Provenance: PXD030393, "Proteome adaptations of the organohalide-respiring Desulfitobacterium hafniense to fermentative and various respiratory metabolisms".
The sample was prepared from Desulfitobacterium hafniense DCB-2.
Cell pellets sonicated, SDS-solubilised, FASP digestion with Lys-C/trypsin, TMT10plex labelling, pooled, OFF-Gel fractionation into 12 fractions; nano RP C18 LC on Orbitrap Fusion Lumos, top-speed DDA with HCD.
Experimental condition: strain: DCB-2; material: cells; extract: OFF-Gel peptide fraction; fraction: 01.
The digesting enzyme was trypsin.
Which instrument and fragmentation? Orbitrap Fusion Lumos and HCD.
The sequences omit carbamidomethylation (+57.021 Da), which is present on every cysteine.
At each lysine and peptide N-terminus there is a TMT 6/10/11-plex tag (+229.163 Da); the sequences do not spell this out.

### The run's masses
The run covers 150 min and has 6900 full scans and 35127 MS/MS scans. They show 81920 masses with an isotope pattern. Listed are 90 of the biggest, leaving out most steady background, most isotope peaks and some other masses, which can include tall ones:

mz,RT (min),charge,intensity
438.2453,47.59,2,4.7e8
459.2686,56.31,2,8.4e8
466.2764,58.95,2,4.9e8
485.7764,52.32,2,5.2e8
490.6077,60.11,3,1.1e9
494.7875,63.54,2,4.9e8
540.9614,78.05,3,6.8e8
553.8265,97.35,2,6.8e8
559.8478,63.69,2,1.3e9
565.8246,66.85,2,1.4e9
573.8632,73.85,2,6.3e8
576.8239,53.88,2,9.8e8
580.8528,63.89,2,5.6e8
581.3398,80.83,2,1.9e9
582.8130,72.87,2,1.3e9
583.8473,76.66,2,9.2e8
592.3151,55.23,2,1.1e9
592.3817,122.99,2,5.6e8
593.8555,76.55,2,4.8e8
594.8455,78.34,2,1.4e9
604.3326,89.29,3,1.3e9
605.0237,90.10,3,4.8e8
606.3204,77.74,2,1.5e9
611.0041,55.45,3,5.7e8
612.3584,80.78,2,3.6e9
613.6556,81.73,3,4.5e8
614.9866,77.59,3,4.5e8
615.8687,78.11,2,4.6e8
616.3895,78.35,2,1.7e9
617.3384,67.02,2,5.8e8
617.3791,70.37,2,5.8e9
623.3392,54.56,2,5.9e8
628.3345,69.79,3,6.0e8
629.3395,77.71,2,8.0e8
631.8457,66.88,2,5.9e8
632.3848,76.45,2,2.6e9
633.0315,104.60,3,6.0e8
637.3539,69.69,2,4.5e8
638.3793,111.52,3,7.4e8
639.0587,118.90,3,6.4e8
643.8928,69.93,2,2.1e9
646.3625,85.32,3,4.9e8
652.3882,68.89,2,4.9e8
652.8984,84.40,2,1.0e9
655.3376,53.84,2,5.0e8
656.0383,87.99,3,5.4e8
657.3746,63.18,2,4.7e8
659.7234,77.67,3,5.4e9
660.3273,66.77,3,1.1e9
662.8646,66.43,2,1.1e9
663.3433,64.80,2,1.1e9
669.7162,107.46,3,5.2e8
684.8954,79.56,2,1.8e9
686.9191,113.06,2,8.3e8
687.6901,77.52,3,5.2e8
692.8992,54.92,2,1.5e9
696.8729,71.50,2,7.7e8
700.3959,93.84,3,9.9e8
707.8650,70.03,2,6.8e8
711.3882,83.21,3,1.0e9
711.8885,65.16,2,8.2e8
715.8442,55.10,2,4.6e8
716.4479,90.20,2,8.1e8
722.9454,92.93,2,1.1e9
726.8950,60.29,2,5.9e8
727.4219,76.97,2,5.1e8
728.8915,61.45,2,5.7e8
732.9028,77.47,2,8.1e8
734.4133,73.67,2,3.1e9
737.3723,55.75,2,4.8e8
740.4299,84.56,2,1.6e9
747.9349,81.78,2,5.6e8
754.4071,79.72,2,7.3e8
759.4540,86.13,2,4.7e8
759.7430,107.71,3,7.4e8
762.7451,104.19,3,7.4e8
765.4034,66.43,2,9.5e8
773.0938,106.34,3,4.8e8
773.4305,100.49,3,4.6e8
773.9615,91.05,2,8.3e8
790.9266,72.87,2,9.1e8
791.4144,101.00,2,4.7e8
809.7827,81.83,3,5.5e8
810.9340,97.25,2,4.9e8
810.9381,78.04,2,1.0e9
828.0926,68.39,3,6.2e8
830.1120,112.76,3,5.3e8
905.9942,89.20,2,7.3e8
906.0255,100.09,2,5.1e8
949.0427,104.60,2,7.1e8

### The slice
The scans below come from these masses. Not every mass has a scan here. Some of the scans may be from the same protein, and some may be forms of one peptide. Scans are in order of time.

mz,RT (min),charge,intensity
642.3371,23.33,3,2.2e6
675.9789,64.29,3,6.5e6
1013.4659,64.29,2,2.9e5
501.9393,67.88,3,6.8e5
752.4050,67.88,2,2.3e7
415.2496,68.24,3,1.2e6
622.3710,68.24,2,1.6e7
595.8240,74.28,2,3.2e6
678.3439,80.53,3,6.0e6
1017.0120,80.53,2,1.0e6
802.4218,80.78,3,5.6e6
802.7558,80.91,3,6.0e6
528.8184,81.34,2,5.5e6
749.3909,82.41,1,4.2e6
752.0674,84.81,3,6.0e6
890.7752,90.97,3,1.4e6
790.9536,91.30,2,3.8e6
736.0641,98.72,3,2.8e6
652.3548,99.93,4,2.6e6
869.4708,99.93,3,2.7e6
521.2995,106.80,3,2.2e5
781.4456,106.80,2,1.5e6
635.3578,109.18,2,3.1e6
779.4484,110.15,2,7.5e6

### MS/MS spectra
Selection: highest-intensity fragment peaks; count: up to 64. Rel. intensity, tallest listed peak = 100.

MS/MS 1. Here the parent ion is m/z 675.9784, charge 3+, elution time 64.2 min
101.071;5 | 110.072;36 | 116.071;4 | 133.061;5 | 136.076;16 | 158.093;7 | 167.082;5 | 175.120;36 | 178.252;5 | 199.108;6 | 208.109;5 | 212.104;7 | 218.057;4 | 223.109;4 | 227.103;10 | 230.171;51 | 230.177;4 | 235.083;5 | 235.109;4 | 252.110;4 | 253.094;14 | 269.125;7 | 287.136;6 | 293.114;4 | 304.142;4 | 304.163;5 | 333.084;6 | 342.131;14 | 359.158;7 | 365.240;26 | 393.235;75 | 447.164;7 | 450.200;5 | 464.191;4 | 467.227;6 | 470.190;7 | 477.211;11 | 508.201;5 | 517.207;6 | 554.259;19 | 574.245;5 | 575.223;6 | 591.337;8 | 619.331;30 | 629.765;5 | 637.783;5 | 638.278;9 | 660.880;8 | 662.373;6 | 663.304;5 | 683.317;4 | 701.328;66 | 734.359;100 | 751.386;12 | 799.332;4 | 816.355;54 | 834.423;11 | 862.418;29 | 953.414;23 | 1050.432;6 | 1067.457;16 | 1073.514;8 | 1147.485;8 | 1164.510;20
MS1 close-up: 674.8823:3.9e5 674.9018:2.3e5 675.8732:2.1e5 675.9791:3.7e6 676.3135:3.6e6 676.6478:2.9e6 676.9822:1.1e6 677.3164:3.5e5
Peaks accounted for:
m/z 175.12: y(1)
m/z 304.16: y(2)
m/z 467.23: y(3)
m/z 554.26: y(4)
m/z 701.33: y(5)
m/z 816.36: y(6)
m/z 953.41: y(7)
m/z 477.21: y(7)^2
m/z 1067.46: y(8)
m/z 1164.51: y(9)
m/z 393.24: b(1)
m/z 619.33: b(3)
m/z 734.36: b(4)
m/z 862.42: b(5)
m/z 1073.51: b(7)
m/z 663.30: b(9)^2
m/z 158.09: y(1)-NH3
m/z 287.14: y(2)-NH3
m/z 450.20: y(3)-NH3
m/z 683.32: y(5)-H2O
m/z 799.33: y(6)-NH3
m/z 1050.43: y(8)-NH3
m/z 1147.49: y(9)-NH3
m/z 574.25: y(9)-NH3^2
m/z 637.78: y(10)-H2O^2
m/z 638.28: y(10)-NH3^2
m/z 365.24: a(1)
m/z 591.34: a(3)
m/z 834.42: a(5)
m/z 199.11: int(PE-CO)
m/z 212.10: int(PN)
m/z 227.10: int(PE)
m/z 235.11: int(FS)
m/z 252.11: int(NH)
m/z 253.09: int(HD)
m/z 293.11: int(YE)
m/z 342.13: int(PED)
m/z 464.19: int(PNHD)
m/z 470.19: int(PEDQ)
m/z 101.07: imm(Q)
m/z 110.07: imm(H)
m/z 136.08: imm(Y)
m/z 230.17: intact tag
Best hit: YPEDQPNHDFSYER (0.99)
Protein: Propeptide PepSY amd peptidase M4 (Dhaf_1316, B8G254)

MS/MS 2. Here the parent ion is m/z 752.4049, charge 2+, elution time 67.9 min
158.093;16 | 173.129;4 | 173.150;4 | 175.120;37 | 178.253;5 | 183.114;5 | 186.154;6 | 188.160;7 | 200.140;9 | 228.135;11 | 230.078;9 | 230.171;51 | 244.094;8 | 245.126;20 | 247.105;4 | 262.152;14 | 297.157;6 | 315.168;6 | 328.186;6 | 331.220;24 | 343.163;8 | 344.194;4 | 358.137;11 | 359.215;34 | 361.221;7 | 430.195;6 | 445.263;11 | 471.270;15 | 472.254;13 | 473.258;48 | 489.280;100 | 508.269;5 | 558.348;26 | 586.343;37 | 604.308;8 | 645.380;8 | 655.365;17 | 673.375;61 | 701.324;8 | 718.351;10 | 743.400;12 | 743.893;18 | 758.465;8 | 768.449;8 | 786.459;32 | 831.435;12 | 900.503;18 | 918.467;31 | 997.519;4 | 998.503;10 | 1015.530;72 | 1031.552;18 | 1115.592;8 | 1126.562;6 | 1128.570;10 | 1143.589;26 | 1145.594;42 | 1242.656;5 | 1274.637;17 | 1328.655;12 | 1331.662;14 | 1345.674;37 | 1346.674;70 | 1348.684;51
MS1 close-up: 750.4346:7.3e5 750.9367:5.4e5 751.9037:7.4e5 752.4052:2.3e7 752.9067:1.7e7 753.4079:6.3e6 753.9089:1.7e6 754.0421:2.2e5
Peaks accounted for:
m/z 175.12: y(1)
m/z 262.15: y(2)
m/z 361.22: y(3)
m/z 489.28: y(4)
m/z 604.31: y(5)
m/z 718.35: y(6)
m/z 831.44: y(7)
m/z 918.47: y(8)
m/z 1031.55: y(9)
m/z 1145.59: y(10)
m/z 359.22: b(1)
m/z 473.26: b(2)
m/z 586.34: b(3)
m/z 673.38: b(4)
m/z 786.46: b(5)
m/z 900.50: b(6)
m/z 1015.53: b(7)
m/z 1143.59: b(8)
m/z 1242.66: b(9)
m/z 158.09: y(1)-NH3
m/z 245.13: y(2)-NH3
m/z 344.19: y(3)-NH3
m/z 471.27: y(4)-H2O
m/z 472.25: y(4)-NH3
m/z 701.32: y(6)-NH3
m/z 1128.57: y(10)-NH3
m/z 655.37: b(4)-H2O
m/z 768.45: b(5)-H2O
m/z 997.52: b(7)-H2O
m/z 998.50: b(7)-NH3
m/z 1126.56: b(8)-NH3
m/z 331.22: a(1)
m/z 445.26: a(2)
m/z 558.35: a(3)
m/z 645.38: a(4)
m/z 758.47: a(5)
m/z 1115.59: a(8)
m/z 743.40: parent-H2O^2
m/z 743.89: parent-NH3^2
m/z 200.14: int(NL-CO)
m/z 228.14: int(NL)
m/z 230.08: int(ND)
m/z 244.09: int(DQ)
m/z 297.16: int(NLS-H2O)
m/z 315.17: int(NLS)
m/z 343.16: int(LND)
m/z 358.14: int(NDQ)
m/z 430.20: int(SLND)
m/z 230.17: intact tag
Best hit: ENLSLNDQVSR (0.99)
Protein: Propeptide PepSY amd peptidase M4 (Dhaf_1316, B8G254)

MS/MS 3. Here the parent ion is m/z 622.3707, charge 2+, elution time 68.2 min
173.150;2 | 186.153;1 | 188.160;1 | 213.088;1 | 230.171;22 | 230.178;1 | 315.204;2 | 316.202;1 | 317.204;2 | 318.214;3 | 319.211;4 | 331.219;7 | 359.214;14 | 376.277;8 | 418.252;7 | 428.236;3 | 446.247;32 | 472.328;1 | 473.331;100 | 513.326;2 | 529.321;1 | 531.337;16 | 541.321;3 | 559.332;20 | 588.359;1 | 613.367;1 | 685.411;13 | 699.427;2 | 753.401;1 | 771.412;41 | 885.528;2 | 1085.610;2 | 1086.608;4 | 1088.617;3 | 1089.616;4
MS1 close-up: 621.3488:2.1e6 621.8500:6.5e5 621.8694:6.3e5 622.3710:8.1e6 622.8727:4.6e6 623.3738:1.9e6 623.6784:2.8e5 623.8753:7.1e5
Peaks accounted for:
m/z 376.28: y(1)
m/z 473.33: y(2)
m/z 588.36: y(3)
m/z 685.41: y(4)
m/z 885.53: y(6)
m/z 359.21: b(1)
m/z 446.25: b(2)
m/z 559.33: b(3)
m/z 771.41: b(5)
m/z 428.24: b(2)-H2O
m/z 541.32: b(3)-H2O
m/z 753.40: b(5)-H2O
m/z 331.22: a(1)
m/z 418.25: a(2)
m/z 531.34: a(3)
m/z 613.37: parent-H2O^2
m/z 213.09: int(PD)
m/z 230.17: intact tag
Best hit: ESIPDPK (0.99)
Protein: Propeptide PepSY amd peptidase M4 (Dhaf_1316, B8G254)

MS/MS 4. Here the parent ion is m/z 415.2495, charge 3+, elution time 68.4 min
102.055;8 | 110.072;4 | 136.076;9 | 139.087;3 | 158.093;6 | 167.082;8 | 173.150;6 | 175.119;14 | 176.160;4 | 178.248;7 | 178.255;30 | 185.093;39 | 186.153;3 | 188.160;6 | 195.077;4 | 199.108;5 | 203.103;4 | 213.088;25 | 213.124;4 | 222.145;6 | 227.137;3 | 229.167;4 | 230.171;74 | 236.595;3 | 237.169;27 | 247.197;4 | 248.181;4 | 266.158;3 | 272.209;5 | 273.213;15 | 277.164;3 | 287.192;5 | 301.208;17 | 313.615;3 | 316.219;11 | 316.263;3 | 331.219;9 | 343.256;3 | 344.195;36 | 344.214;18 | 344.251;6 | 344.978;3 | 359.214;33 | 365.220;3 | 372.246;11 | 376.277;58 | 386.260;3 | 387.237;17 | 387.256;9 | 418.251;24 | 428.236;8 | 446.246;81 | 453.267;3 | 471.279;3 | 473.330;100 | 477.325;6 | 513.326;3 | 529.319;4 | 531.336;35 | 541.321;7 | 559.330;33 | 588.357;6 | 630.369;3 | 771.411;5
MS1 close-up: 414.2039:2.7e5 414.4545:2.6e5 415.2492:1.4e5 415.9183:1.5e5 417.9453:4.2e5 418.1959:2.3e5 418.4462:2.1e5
The same neutral mass as scan 3, at another charge and at about the same time. The peaks in common include scan 3's b(1), b(2), b(3), b(5), y(1), y(2) and y(3).
Peaks accounted for:
m/z 376.28: y(1)
m/z 473.33: y(2)
m/z 237.17: y(2)^2
m/z 588.36: y(3)
m/z 359.21: b(1)
m/z 446.25: b(2)
m/z 559.33: b(3)
m/z 771.41: b(5)
m/z 428.24: b(2)-H2O
m/z 541.32: b(3)-H2O
m/z 331.22: a(1)
m/z 418.25: a(2)
m/z 531.34: a(3)
m/z 185.09: int(PD-CO)
m/z 213.09: int(PD)
m/z 102.06: imm(E)
m/z 230.17: intact tag
Best hit: ESIPDPK (0.98)
Protein: Propeptide PepSY amd peptidase M4 (Dhaf_1316, B8G254)

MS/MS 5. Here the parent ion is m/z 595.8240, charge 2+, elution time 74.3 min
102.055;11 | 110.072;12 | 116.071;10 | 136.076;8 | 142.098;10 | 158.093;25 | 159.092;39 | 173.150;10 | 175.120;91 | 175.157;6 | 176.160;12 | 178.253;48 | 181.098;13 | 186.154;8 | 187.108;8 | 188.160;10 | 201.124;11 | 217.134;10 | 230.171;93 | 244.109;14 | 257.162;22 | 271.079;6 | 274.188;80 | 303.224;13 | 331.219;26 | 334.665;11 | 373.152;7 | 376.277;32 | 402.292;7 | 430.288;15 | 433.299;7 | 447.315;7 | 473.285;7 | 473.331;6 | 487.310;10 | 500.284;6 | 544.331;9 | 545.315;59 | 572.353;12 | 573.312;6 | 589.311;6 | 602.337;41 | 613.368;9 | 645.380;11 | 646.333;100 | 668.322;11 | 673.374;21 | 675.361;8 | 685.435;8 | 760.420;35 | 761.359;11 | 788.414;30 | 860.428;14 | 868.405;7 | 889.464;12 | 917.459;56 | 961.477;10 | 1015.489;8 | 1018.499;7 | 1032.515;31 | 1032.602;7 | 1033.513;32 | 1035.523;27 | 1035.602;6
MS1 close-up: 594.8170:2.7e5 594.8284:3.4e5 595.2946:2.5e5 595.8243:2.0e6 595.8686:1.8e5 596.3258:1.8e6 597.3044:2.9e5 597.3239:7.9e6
Peaks accounted for:
m/z 175.12: y(1)
m/z 274.19: y(2)
m/z 589.31: y(4)
m/z 646.33: y(5)
m/z 761.36: y(6)
m/z 860.43: y(7)
m/z 331.22: b(1)
m/z 430.29: b(2)
m/z 545.32: b(3)
m/z 602.34: b(4)
m/z 788.41: b(5)
m/z 917.46: b(6)
m/z 158.09: y(1)-NH3
m/z 257.16: y(2)-NH3
m/z 303.22: a(1)
m/z 402.29: a(2)
m/z 760.42: a(5)
m/z 889.46: a(6)
m/z 244.11: int(GW)
m/z 373.15: int(GWE)
m/z 102.06: imm(E)
m/z 159.09: imm(W)
m/z 230.17: intact tag
Best hit: TVDGWEVR (0.99)
Protein: Integron cassette protein domain-containing protein (Dhaf_3303, B8G2H1)

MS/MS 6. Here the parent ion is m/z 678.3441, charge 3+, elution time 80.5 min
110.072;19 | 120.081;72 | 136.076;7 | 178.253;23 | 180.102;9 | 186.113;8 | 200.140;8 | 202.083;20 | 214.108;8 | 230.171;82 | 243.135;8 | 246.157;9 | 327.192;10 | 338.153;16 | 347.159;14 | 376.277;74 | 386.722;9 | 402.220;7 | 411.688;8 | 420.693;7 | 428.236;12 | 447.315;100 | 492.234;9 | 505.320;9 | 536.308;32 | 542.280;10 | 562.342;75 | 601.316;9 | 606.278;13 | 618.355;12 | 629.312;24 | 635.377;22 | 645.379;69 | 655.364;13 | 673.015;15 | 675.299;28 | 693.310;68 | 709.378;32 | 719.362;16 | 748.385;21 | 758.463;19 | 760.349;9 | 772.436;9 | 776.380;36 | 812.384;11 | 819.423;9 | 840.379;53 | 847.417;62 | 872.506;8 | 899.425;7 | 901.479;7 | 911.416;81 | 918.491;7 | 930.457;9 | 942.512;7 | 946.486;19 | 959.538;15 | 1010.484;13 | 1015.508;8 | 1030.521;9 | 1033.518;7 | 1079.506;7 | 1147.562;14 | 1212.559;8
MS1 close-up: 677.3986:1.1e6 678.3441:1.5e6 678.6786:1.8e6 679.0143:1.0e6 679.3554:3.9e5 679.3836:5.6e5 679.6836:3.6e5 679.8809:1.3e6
Peaks accounted for:
m/z 376.28: y(1)
m/z 447.32: y(2)
m/z 562.34: y(3)
m/z 709.38: y(4)
m/z 492.23: b(2)
m/z 606.28: b(3)
m/z 693.31: b(4)
m/z 840.38: b(5)
m/z 911.42: b(6)
m/z 1010.48: b(7)
m/z 645.38: y(4)-CH4SO
m/z 758.46: y(5)-CH4SO
m/z 872.51: y(6)-CH4SO
m/z 918.49: y(6)-H2O
m/z 959.54: y(7)-CH4SO
m/z 428.24: b(2)-CH4SO
m/z 542.28: b(3)-CH4SO
m/z 629.31: b(4)-CH4SO
m/z 675.30: b(4)-H2O
m/z 776.38: b(5)-CH4SO
m/z 847.42: b(6)-CH4SO
m/z 946.49: b(7)-CH4SO
m/z 1033.52: b(8)-CH4SO
m/z 1079.51: b(8)-H2O
m/z 1147.56: b(9)-CH4SO
m/z 812.38: a(5)
m/z 202.08: int(NS)
m/z 120.08: imm(F)
m/z 230.17: intact tag
Best hit: M(+15.99)DNSFAVSNIM(+15.99)DAK (0.99)
Protein: Propeptide PepSY amd peptidase M4 (Dhaf_1316, B8G254)

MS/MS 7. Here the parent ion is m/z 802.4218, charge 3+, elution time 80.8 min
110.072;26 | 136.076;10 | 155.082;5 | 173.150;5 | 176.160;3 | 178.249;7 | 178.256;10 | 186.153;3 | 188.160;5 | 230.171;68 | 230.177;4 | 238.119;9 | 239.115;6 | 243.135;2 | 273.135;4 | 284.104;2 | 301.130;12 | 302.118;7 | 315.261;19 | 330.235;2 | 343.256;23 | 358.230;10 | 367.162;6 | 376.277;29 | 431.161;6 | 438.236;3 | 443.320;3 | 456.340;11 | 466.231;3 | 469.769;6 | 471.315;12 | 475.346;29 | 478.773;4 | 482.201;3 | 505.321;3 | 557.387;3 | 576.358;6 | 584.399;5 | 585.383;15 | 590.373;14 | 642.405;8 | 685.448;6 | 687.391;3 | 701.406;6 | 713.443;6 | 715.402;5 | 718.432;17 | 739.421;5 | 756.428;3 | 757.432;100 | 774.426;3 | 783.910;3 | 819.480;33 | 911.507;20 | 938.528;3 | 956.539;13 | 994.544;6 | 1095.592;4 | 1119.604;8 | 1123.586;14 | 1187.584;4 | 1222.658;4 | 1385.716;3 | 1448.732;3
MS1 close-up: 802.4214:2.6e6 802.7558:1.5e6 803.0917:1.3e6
Peaks accounted for:
m/z 376.28: y(1)
m/z 475.35: y(2)
m/z 590.37: y(3)
m/z 718.43: y(4)
m/z 819.48: y(5)
m/z 956.54: y(6)
m/z 478.77: y(6)^2
m/z 1119.60: y(7)
m/z 343.26: b(1)
m/z 456.34: b(2)
m/z 585.38: b(3)
m/z 642.41: b(4)
m/z 757.43: b(5)
m/z 911.51: b(7)
m/z 1187.58: b(9)
m/z 701.41: y(4)-NH3
m/z 938.53: y(6)-H2O
m/z 469.77: y(6)-H2O^2
m/z 739.42: b(5)-H2O
m/z 994.54: b(8)-CH4SO
m/z 1123.59: b(9)-CH4SO
m/z 1222.66: b(10)-CH4SO
m/z 1385.72: b(11)-CH4SO
m/z 315.26: a(1)
m/z 557.39: a(3)
m/z 155.08: int(PG)
m/z 239.12: int(HT)
m/z 243.14: int(LE)
m/z 273.14: int(YH-CO)
m/z 301.13: int(YH)
m/z 302.12: int(PGM(+15.99))
m/z 431.16: int(PGM(+15.99)E)
m/z 482.20: int(HTQD)
m/z 110.07: imm(H)
m/z 136.08: imm(Y)
m/z 230.17: intact tag
Best hit: ILEGDPGM(+15.99)EVYHTQDVK (0.99)
Protein: Prokaryotic membrane lipoprotein lipid attachment site profile (Dhaf_1643, B8FPG4)

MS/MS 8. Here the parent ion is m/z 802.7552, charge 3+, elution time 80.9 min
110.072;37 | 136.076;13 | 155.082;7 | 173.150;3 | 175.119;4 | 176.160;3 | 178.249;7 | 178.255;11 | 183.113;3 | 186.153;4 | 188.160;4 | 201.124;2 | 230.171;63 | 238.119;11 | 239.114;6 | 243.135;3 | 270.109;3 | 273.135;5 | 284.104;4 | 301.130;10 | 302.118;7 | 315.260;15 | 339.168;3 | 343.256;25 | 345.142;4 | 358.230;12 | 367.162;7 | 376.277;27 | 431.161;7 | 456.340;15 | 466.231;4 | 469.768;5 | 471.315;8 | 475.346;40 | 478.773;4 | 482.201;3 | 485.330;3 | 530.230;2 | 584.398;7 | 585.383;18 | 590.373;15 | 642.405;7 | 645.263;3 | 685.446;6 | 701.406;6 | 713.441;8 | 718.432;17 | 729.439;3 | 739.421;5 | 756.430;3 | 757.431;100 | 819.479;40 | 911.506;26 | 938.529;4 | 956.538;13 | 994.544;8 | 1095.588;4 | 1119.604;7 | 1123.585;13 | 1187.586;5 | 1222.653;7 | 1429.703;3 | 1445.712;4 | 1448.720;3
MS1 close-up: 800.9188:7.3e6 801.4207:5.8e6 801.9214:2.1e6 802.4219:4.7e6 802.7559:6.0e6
Peaks accounted for:
m/z 376.28: y(1)
m/z 475.35: y(2)
m/z 590.37: y(3)
m/z 718.43: y(4)
m/z 819.48: y(5)
m/z 956.54: y(6)
m/z 478.77: y(6)^2
m/z 1119.60: y(7)
m/z 343.26: b(1)
m/z 456.34: b(2)
m/z 585.38: b(3)
m/z 642.41: b(4)
m/z 757.43: b(5)
m/z 911.51: b(7)
m/z 1187.59: b(9)
m/z 701.41: y(4)-NH3
m/z 938.53: y(6)-H2O
m/z 469.77: y(6)-H2O^2
m/z 739.42: b(5)-H2O
m/z 994.54: b(8)-CH4SO
m/z 1123.59: b(9)-CH4SO
m/z 1222.65: b(10)-CH4SO
m/z 315.26: a(1)
m/z 729.44: a(5)
m/z 155.08: int(PG)
m/z 239.11: int(HT)
m/z 243.14: int(LE)
m/z 270.11: int(GDP)
m/z 273.14: int(YH-CO)
m/z 301.13: int(YH)
m/z 302.12: int(PGM(+15.99))
m/z 345.14: int(TQD)
m/z 431.16: int(PGM(+15.99)E)
m/z 482.20: int(HTQD)
m/z 530.23: int(PGM(+15.99)EV)
m/z 110.07: imm(H)
m/z 136.08: imm(Y)
m/z 230.17: intact tag
Best hit: ILEGDPGM(+15.99)EVYHTQDVK picked at isotope +1 (0.90); ILEGDP(+15.99)GMEVYHTQDVK picked at isotope +1 (0.05)
These differ only in where the modification sits.
Protein: Prokaryotic membrane lipoprotein lipid attachment site profile (Dhaf_1643, B8FPG4)

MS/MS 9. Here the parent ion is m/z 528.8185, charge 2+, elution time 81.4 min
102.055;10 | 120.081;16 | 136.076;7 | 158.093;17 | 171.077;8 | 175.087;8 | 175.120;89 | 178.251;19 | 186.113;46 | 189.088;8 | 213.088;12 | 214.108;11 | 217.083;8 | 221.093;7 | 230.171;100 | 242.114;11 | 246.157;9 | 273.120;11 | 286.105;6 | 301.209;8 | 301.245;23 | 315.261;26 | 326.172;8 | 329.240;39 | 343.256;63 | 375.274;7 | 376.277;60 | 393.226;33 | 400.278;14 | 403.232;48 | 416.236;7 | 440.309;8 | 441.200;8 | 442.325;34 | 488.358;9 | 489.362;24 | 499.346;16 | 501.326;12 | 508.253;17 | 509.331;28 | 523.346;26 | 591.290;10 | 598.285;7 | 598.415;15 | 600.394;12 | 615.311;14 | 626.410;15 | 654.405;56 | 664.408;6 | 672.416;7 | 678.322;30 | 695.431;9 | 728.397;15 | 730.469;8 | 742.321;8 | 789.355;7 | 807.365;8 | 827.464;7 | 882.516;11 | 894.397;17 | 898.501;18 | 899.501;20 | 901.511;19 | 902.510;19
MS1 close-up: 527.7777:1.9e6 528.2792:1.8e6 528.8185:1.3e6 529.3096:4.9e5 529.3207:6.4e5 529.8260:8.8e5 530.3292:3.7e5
Peaks accounted for:
m/z 175.12: y(1)
m/z 403.23: y(3)
m/z 615.31: y(5)
m/z 728.40: y(6)
m/z 329.24: b(1)
m/z 442.33: b(2)
m/z 654.41: b(4)
m/z 882.52: b(6)
m/z 158.09: y(1)-NH3
m/z 273.12: y(2)-NH3
m/z 598.29: y(5)-NH3
m/z 301.25: a(1)
m/z 626.41: a(4)
m/z 326.17: int(LPD)
m/z 441.20: int(PDLD)
m/z 230.17: intact tag
Best hit: VLPDLDR (0.90)
Protein: Prokaryotic membrane lipoprotein lipid attachment site profile (Dhaf_1643, B8FPG4)

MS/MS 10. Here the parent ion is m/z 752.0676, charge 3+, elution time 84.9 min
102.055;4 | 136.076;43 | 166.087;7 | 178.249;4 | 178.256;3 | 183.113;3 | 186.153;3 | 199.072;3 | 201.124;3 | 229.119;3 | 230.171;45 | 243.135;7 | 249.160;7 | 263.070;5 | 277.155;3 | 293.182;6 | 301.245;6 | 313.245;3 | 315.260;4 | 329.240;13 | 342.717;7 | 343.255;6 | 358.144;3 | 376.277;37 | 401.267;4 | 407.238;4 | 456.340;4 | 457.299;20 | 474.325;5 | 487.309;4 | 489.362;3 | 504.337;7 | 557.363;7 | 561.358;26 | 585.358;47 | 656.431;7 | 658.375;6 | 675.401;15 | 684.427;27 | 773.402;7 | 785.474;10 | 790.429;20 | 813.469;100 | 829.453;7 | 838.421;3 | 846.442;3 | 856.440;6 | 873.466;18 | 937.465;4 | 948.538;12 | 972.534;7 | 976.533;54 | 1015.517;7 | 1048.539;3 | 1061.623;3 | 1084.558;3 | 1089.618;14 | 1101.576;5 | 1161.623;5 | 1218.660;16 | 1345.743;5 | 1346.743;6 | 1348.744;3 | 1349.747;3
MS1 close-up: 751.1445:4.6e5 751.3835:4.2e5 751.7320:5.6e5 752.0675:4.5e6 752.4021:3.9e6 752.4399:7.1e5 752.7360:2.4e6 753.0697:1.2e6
Peaks accounted for:
m/z 376.28: y(1)
m/z 504.34: y(2)
m/z 561.36: y(3)
m/z 675.40: y(4)
m/z 790.43: y(5)
m/z 937.47: y(6)
m/z 329.24: b(1)
m/z 457.30: b(2)
m/z 585.36: b(3)
m/z 684.43: b(4)
m/z 813.47: b(5)
m/z 976.53: b(6)
m/z 1089.62: b(7)
m/z 1218.66: b(8)
m/z 487.31: y(2)-NH3
m/z 658.38: y(4)-NH3
m/z 773.40: y(5)-NH3
m/z 873.47: y(6)-CH4SO
m/z 972.53: y(7)-CH4SO
m/z 1101.58: y(8)-CH4SO
m/z 301.25: a(1)
m/z 557.36: a(3)
m/z 656.43: a(4)
m/z 785.47: a(5)
m/z 948.54: a(6)
m/z 1061.62: a(7)
m/z 201.12: int(VE-CO)
m/z 229.12: int(VE)
m/z 243.14: int(LE)
m/z 249.16: int(YL-CO)
m/z 263.07: int(M(+15.99)D)
m/z 277.16: int(YL)
m/z 102.06: imm(E)
m/z 136.08: imm(Y)
m/z 230.17: intact tag
Best hit: VQQVEYLEVM(+15.99)DNGQK (0.99)
Protein: Propeptide PepSY amd peptidase M4 (Dhaf_1316, B8G254)

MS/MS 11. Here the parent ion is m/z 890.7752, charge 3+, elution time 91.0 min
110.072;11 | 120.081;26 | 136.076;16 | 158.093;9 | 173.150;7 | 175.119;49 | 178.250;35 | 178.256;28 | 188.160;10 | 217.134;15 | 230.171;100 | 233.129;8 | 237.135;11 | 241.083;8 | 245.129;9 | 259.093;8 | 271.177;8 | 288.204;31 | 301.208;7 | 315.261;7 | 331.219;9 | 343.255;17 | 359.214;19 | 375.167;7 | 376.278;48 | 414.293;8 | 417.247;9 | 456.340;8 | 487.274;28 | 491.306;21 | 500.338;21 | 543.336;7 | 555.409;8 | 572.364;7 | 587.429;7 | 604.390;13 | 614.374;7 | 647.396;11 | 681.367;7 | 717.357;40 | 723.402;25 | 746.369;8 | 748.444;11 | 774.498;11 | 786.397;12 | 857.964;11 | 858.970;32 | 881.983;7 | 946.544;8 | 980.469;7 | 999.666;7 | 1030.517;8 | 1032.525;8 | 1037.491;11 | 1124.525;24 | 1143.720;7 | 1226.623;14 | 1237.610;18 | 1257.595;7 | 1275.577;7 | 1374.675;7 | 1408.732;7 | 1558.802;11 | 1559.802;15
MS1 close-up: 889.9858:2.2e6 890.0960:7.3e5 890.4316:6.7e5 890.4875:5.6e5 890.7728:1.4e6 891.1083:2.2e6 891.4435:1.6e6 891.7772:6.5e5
Peaks accounted for:
m/z 175.12: y(1)
m/z 288.20: y(2)
m/z 417.25: y(3)
m/z 746.37: y(6)
m/z 980.47: y(8)
m/z 1037.49: y(9)
m/z 1124.53: y(10)
m/z 1237.61: y(11)
m/z 359.21: b(1)
m/z 487.27: b(2)
m/z 717.36: b(10)^2
m/z 158.09: y(1)-NH3
m/z 271.18: y(2)-NH3
m/z 723.40: b(4)-NH3
m/z 331.22: a(1)
m/z 375.17: int(PYN)
m/z 120.08: imm(F)
m/z 136.08: imm(Y)
m/z 230.17: intact tag
Best hit: EQPRPYNFGDISGSFAEEEIR (0.99)
Protein: Propeptide PepSY amd peptidase M4 (Dhaf_1316, B8G254)

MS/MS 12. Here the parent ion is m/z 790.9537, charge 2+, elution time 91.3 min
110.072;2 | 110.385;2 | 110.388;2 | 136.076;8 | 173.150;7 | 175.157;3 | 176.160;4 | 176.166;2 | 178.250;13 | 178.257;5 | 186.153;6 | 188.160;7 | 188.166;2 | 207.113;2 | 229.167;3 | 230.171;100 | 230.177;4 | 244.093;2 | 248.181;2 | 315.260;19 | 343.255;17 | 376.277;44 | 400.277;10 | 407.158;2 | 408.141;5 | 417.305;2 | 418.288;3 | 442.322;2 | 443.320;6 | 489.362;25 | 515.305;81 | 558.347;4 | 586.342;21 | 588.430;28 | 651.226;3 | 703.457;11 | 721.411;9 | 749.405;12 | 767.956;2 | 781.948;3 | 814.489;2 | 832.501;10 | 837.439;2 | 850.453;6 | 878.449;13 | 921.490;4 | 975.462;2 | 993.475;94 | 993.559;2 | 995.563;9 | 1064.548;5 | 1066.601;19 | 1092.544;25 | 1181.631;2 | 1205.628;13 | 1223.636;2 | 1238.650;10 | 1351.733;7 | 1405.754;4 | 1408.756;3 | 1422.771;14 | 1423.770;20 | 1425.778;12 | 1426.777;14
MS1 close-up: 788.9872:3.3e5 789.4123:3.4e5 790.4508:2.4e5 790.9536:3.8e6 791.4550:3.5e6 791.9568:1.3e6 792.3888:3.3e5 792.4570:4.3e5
Peaks accounted for:
m/z 376.28: y(1)
m/z 489.36: y(2)
m/z 588.43: y(3)
m/z 703.46: y(4)
m/z 832.50: y(5)
m/z 995.56: y(6)
m/z 1066.60: y(7)
m/z 1181.63: y(8)
m/z 1238.65: y(9)
m/z 343.26: b(1)
m/z 400.28: b(2)
m/z 515.31: b(3)
m/z 586.34: b(4)
m/z 749.41: b(5)
m/z 878.45: b(6)
m/z 993.48: b(7)
m/z 1092.54: b(8)
m/z 1205.63: b(9)
m/z 814.49: y(5)-H2O
m/z 975.46: b(7)-H2O
m/z 315.26: a(1)
m/z 558.35: a(4)
m/z 721.41: a(5)
m/z 850.45: a(6)
m/z 1064.55: a(8)
m/z 781.95: parent-H2O^2
m/z 244.09: int(GDA)
m/z 407.16: int(GDAY)
m/z 408.14: int(YED)
m/z 136.08: imm(Y)
m/z 230.17: intact tag
Best hit: LGDAYEDVIK (0.99)
Protein: Prokaryotic membrane lipoprotein lipid attachment site profile (Dhaf_1643, B8FPG4)

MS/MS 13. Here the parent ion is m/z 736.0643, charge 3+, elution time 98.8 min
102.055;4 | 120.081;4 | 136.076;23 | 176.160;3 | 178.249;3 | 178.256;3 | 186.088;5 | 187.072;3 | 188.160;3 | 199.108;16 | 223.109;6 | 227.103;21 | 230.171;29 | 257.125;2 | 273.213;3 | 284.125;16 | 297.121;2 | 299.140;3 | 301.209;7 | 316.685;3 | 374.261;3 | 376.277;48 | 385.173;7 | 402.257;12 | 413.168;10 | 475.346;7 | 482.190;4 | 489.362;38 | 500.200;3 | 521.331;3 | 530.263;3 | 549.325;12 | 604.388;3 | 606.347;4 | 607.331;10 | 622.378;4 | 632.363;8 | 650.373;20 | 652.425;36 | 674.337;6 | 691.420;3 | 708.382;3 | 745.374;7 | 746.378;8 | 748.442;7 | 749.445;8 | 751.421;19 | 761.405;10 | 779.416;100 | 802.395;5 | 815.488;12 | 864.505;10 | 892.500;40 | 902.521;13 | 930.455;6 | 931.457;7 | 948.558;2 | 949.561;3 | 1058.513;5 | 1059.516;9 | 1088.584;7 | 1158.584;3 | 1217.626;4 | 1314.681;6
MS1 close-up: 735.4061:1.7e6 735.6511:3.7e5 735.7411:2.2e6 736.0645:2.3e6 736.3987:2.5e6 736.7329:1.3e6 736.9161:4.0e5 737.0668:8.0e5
Peaks accounted for:
m/z 376.28: y(1)
m/z 489.36: y(2)
m/z 652.43: y(3)
m/z 815.49: y(4)
m/z 902.52: y(5)
m/z 1088.58: y(7)
m/z 1217.63: y(8)
m/z 1314.68: y(9)
m/z 301.21: b(1)
m/z 402.26: b(2)
m/z 549.33: b(3)
m/z 650.37: b(4)
m/z 779.42: b(5)
m/z 892.50: b(6)
m/z 632.36: b(4)-H2O
m/z 761.41: b(5)-H2O
m/z 273.21: a(1)
m/z 374.26: a(2)
m/z 521.33: a(3)
m/z 622.38: a(4)
m/z 751.42: a(5)
m/z 864.51: a(6)
m/z 187.07: int(EG)
m/z 199.11: int(PE-CO)
m/z 227.10: int(PE)
m/z 284.13: int(PEG)
m/z 413.17: int(PEGE)
m/z 500.20: int(PEGES)
m/z 102.06: imm(E)
m/z 120.08: imm(F)
m/z 136.08: imm(Y)
m/z 230.17: intact tag
Best hit: ATFTEIPEGESYYLK (0.99)
Protein: Prokaryotic membrane lipoprotein lipid attachment site profile (Dhaf_1643, B8FPG4)

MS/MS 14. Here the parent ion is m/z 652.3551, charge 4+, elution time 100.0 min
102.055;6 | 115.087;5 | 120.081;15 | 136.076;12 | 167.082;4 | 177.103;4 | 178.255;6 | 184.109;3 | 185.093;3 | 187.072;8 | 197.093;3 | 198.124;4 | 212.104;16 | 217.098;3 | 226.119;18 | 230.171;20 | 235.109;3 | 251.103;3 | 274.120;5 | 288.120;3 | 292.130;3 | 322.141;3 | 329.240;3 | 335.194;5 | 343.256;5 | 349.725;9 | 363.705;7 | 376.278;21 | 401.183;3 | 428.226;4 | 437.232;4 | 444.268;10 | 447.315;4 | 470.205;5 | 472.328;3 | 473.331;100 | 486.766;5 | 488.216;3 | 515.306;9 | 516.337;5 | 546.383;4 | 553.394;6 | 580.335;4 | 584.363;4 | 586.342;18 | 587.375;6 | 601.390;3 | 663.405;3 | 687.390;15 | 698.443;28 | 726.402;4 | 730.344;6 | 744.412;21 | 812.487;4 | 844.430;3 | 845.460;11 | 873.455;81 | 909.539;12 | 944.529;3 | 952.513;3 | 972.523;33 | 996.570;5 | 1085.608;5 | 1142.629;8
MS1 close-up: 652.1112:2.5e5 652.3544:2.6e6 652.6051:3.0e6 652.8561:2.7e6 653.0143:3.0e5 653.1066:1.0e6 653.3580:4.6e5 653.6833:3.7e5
Peaks accounted for:
m/z 376.28: y(1)
m/z 473.33: y(2)
m/z 601.39: y(3)
m/z 698.44: y(4)
m/z 349.73: y(4)^2
m/z 812.49: y(5)
m/z 909.54: y(6)
m/z 996.57: y(7)
m/z 329.24: b(1)
m/z 444.27: b(2)
m/z 515.31: b(3)
m/z 586.34: b(4)
m/z 687.39: b(5)
m/z 744.41: b(6)
m/z 873.46: b(7)
m/z 972.52: b(8)
m/z 1085.61: b(9)
m/z 1142.63: b(10)
m/z 584.36: y(3)-NH3
m/z 726.40: b(6)-H2O
m/z 845.46: a(7)
m/z 944.53: a(8)
m/z 167.08: int(SP-H2O)
m/z 184.11: int(PN-CO)
m/z 185.09: int(SP)
m/z 187.07: int(DA)
m/z 198.12: int(PQ-CO)
m/z 212.10: int(PN)
m/z 217.10: int(FS-H2O)
m/z 226.12: int(PQ)
m/z 235.11: int(FS)
m/z 251.10: int(YS)
m/z 274.12: int(GFS-H2O)
m/z 288.12: int(TGE)
m/z 292.13: int(GFS)
m/z 322.14: int(SAY)
m/z 102.06: imm(E)
m/z 120.08: imm(F)
m/z 136.08: imm(Y)
m/z 230.17: intact tag
Best hit: VDAATGEVLGFSAYSPNPQPK (0.99)
Protein: Propeptide PepSY amd peptidase M4 (Dhaf_1316, B8G254)

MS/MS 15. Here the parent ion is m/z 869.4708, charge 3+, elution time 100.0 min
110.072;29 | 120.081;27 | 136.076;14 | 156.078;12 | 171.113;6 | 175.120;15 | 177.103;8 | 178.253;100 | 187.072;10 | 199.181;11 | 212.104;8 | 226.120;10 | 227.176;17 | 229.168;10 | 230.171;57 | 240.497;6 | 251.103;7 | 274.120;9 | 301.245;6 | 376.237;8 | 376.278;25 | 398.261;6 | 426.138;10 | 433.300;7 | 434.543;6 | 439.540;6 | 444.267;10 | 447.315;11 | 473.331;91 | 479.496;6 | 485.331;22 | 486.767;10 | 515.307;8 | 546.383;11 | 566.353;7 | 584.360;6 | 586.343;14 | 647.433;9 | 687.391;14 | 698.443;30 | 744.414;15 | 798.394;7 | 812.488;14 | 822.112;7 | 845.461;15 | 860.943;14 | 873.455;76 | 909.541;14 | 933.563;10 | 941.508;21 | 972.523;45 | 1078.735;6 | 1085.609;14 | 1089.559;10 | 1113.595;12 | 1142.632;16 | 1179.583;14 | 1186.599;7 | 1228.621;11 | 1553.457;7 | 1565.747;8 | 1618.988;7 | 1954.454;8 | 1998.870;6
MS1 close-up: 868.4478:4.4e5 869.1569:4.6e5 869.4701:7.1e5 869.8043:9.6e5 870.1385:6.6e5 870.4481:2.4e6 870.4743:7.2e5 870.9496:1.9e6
The same neutral mass as scan 14, in a different charge state and at about the same time. Shared peaks include scan 14's b(8), b(9), b(10), y(1), y(2), y(4), y(5) and y(6).
Peaks accounted for:
m/z 376.28: y(1)
m/z 473.33: y(2)
m/z 698.44: y(4)
m/z 812.49: y(5)
m/z 909.54: y(6)
m/z 444.27: b(2)
m/z 515.31: b(3)
m/z 586.34: b(4)
m/z 687.39: b(5)
m/z 744.41: b(6)
m/z 873.46: b(7)
m/z 972.52: b(8)
m/z 1085.61: b(9)
m/z 1142.63: b(10)
m/z 584.36: y(3)-NH3
m/z 301.25: a(1)
m/z 845.46: a(7)
m/z 171.11: int(LG)
m/z 187.07: int(DA)
m/z 212.10: int(PN)
m/z 226.12: int(PQ)
m/z 251.10: int(YS)
m/z 120.08: imm(F)
m/z 136.08: imm(Y)
m/z 230.17: intact tag
Best hit: VDAATGEVLGFSAYSPNPQPK (0.99)
Protein: Propeptide PepSY amd peptidase M4 (Dhaf_1316, B8G254)

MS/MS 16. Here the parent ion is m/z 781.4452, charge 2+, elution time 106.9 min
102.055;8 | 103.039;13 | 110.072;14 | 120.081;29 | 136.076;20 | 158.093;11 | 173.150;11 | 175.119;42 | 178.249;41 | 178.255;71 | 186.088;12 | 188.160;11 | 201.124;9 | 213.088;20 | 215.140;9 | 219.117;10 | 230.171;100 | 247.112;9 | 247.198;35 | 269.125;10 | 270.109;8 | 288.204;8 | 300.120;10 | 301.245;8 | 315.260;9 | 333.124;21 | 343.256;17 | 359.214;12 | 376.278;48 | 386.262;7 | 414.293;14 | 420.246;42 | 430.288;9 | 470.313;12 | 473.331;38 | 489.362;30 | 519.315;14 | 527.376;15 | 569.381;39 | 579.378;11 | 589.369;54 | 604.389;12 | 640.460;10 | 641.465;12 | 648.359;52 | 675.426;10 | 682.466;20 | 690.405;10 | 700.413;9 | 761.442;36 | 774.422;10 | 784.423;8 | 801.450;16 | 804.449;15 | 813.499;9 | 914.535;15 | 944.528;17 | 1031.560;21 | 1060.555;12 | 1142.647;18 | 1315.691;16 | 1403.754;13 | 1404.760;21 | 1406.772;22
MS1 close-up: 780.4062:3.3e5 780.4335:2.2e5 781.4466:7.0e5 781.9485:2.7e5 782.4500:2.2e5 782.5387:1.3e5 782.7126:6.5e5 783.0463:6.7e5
Peaks accounted for:
m/z 175.12: y(1)
m/z 288.20: y(2)
m/z 589.37: y(5)
m/z 801.45: y(7)
m/z 914.54: y(8)
m/z 1142.65: y(10)
m/z 420.25: b(1)
m/z 519.32: b(2)
m/z 648.36: b(3)
m/z 761.44: b(4)
m/z 1060.56: b(7)
m/z 158.09: y(1)-NH3
m/z 784.42: y(7)-NH3
m/z 300.12: int(PDS)
m/z 102.06: imm(E)
m/z 230.17: intact tag
Best hit: W(+3.99)VEIPDSLTLR (0.90)
Protein: Propeptide PepSY amd peptidase M4 (Dhaf_1316, B8G254)

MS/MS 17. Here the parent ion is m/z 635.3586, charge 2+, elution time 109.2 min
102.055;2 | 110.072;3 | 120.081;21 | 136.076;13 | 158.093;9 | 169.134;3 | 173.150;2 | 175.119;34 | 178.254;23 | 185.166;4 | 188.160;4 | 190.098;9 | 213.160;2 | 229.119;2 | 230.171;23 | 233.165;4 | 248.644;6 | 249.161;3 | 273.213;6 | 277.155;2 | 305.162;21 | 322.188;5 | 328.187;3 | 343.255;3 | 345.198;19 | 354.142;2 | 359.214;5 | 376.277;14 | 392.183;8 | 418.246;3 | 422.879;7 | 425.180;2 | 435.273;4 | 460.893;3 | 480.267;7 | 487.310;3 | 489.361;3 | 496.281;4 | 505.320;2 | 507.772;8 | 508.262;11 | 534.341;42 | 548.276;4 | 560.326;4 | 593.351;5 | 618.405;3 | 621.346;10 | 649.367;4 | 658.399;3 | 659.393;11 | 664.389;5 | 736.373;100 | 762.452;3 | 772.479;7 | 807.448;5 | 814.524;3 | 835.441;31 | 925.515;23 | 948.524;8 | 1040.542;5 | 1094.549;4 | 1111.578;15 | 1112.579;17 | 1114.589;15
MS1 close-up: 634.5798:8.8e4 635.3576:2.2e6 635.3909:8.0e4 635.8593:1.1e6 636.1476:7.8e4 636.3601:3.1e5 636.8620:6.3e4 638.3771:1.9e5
Peaks accounted for:
m/z 175.12: y(1)
m/z 322.19: y(2)
m/z 435.27: y(3)
m/z 534.34: y(4)
m/z 649.37: y(5)
m/z 762.45: y(6)
m/z 925.52: y(7)
m/z 345.20: b(1)
m/z 508.26: b(2)
m/z 621.35: b(3)
m/z 736.37: b(4)
m/z 835.44: b(5)
m/z 948.52: b(6)
m/z 158.09: y(1)-NH3
m/z 305.16: y(2)-NH3
m/z 418.25: y(3)-NH3
m/z 480.27: a(2)
m/z 593.35: a(3)
m/z 807.45: a(5)
m/z 185.17: int(VI-CO)
m/z 213.16: int(VI)
m/z 229.12: int(LD)
m/z 249.16: int(YL-CO)
m/z 277.16: int(YL)
m/z 328.19: int(LDV)
m/z 392.18: int(YLD)
m/z 120.08: imm(F)
m/z 136.08: imm(Y)
m/z 230.17: intact tag
Best hit: DYLDVIFR (0.99)
Protein: Prokaryotic membrane lipoprotein lipid attachment site profile (Dhaf_1643, B8FPG4)

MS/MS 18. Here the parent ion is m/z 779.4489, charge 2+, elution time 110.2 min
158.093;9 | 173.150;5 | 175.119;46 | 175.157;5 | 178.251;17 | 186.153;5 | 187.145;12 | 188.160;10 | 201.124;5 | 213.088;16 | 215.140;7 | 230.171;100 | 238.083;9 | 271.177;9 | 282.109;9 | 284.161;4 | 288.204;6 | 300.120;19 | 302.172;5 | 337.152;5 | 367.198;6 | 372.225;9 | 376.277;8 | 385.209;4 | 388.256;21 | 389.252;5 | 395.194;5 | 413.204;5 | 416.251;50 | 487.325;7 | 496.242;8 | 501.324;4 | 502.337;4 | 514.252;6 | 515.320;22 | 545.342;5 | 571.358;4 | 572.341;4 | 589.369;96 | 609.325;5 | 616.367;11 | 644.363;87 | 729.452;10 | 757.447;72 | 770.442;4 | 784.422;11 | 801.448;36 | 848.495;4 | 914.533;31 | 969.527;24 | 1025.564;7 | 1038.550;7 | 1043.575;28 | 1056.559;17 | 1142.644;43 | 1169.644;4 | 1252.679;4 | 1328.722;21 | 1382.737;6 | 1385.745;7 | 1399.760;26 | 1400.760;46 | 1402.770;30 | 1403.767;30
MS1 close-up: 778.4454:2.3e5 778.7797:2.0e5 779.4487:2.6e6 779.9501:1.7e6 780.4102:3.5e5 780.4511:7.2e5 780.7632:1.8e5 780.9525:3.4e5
Compared with scan 16, this peptide measures about 3.99 Da lighter. The peaks in common include that scan's y(1), y(2), y(5), y(7), y(8) and y(10). Shifted by that mass: that scan's b(1) to 416.25, b(2) to 515.32, b(3) to 644.36, b(4) to 757.45, b(7) to 1056.56.
Peaks accounted for:
m/z 175.12: y(1)
m/z 288.20: y(2)
m/z 389.25: y(3)
m/z 502.34: y(4)
m/z 589.37: y(5)
m/z 801.45: y(7)
m/z 914.53: y(8)
m/z 1043.58: y(9)
m/z 1142.64: y(10)
m/z 416.25: b(1)
m/z 515.32: b(2)
m/z 644.36: b(3)
m/z 757.45: b(4)
m/z 969.53: b(6)
m/z 1056.56: b(7)
m/z 1169.64: b(8)
m/z 158.09: y(1)-NH3
m/z 271.18: y(2)-NH3
m/z 372.23: y(3)-NH3
m/z 571.36: y(5)-H2O
m/z 572.34: y(5)-NH3
m/z 784.42: y(7)-NH3
m/z 1025.56: y(9)-H2O
m/z 1038.55: b(7)-H2O
m/z 1252.68: b(9)-H2O
m/z 388.26: a(1)
m/z 487.33: a(2)
m/z 616.37: a(3)
m/z 729.45: a(4)
m/z 770.44: parent-H2O^2
m/z 187.15: int(LT-CO)
m/z 201.12: int(SL)
m/z 213.09: int(PD)
m/z 215.14: int(LT)
m/z 282.11: int(PDS-H2O)
m/z 284.16: int(SLT-H2O)
m/z 300.12: int(PDS)
m/z 302.17: int(SLT)
m/z 413.20: int(IPDS)
m/z 514.25: int(PDSLT)
m/z 230.17: intact tag
Best hit: WVEIPDSLTLR (0.99)
Protein: Propeptide PepSY amd peptidase M4 (Dhaf_1316, B8G254)

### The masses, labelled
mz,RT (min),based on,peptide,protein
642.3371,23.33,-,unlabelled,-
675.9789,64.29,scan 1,YPEDQPNHDFSYER,Propeptide PepSY amd peptidase M4 (B8G254)
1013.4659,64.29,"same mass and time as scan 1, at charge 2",YPEDQPNHDFSYER,Propeptide PepSY amd peptidase M4 (B8G254)
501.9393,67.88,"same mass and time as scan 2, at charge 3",ENLSLNDQVSR,Propeptide PepSY amd peptidase M4 (B8G254)
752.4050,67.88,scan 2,ENLSLNDQVSR,Propeptide PepSY amd peptidase M4 (B8G254)
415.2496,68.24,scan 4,ESIPDPK,Propeptide PepSY amd peptidase M4 (B8G254)
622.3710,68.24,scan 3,ESIPDPK,Propeptide PepSY amd peptidase M4 (B8G254)
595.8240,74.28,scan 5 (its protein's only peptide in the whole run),TVDGWEVR,Integron cassette protein domain-containing protein (B8G2H1) (rests on one peptide)
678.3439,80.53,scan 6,M(+15.99)DNSFAVSNIM(+15.99)DAK,Propeptide PepSY amd peptidase M4 (B8G254)
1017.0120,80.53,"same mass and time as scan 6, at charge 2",M(+15.99)DNSFAVSNIM(+15.99)DAK,Propeptide PepSY amd peptidase M4 (B8G254)
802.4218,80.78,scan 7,ILEGDPGM(+15.99)EVYHTQDVK,Prokaryotic membrane lipoprotein lipid attachment site profile (B8FPG4)
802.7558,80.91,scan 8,ILEGDPGM(+15.99)EVYHTQDVK picked at isotope +1 (site uncertain),Prokaryotic membrane lipoprotein lipid attachment site profile (B8FPG4)
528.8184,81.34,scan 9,VLPDLDR,Prokaryotic membrane lipoprotein lipid attachment site profile (B8FPG4)
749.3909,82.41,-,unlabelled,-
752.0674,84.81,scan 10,VQQVEYLEVM(+15.99)DNGQK,Propeptide PepSY amd peptidase M4 (B8G254)
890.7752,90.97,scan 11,EQPRPYNFGDISGSFAEEEIR,Propeptide PepSY amd peptidase M4 (B8G254)
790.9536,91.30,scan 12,LGDAYEDVIK,Prokaryotic membrane lipoprotein lipid attachment site profile (B8FPG4)
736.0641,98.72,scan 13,ATFTEIPEGESYYLK,Prokaryotic membrane lipoprotein lipid attachment site profile (B8FPG4)
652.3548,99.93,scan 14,VDAATGEVLGFSAYSPNPQPK,Propeptide PepSY amd peptidase M4 (B8G254)
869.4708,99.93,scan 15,VDAATGEVLGFSAYSPNPQPK,Propeptide PepSY amd peptidase M4 (B8G254)
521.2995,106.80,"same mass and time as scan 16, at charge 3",W(+3.99)VEIPDSLTLR,Propeptide PepSY amd peptidase M4 (B8G254)
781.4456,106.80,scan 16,W(+3.99)VEIPDSLTLR,Propeptide PepSY amd peptidase M4 (B8G254)
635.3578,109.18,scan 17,DYLDVIFR,Prokaryotic membrane lipoprotein lipid attachment site profile (B8FPG4)
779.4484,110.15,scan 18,WVEIPDSLTLR,Propeptide PepSY amd peptidase M4 (B8G254)

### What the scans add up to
- Scans 1, 2, 3, 4, 6, 10, 11, 14, 15, 16 and 18: 8 peptides of Propeptide PepSY amd peptidase M4 (Dhaf_1316, B8G254). These scans cover residues 215-221, 344-354, 390-410, 436-464, 545-558, 572-592 and 652-662 of its 742 residues.
- Scans 7, 8, 9, 12, 13 and 17: 5 peptides of Prokaryotic membrane lipoprotein lipid attachment site profile (Dhaf_1643, B8FPG4). These scans cover residues 206-212, 214-245, 346-353 and 357-366 of its 427 residues.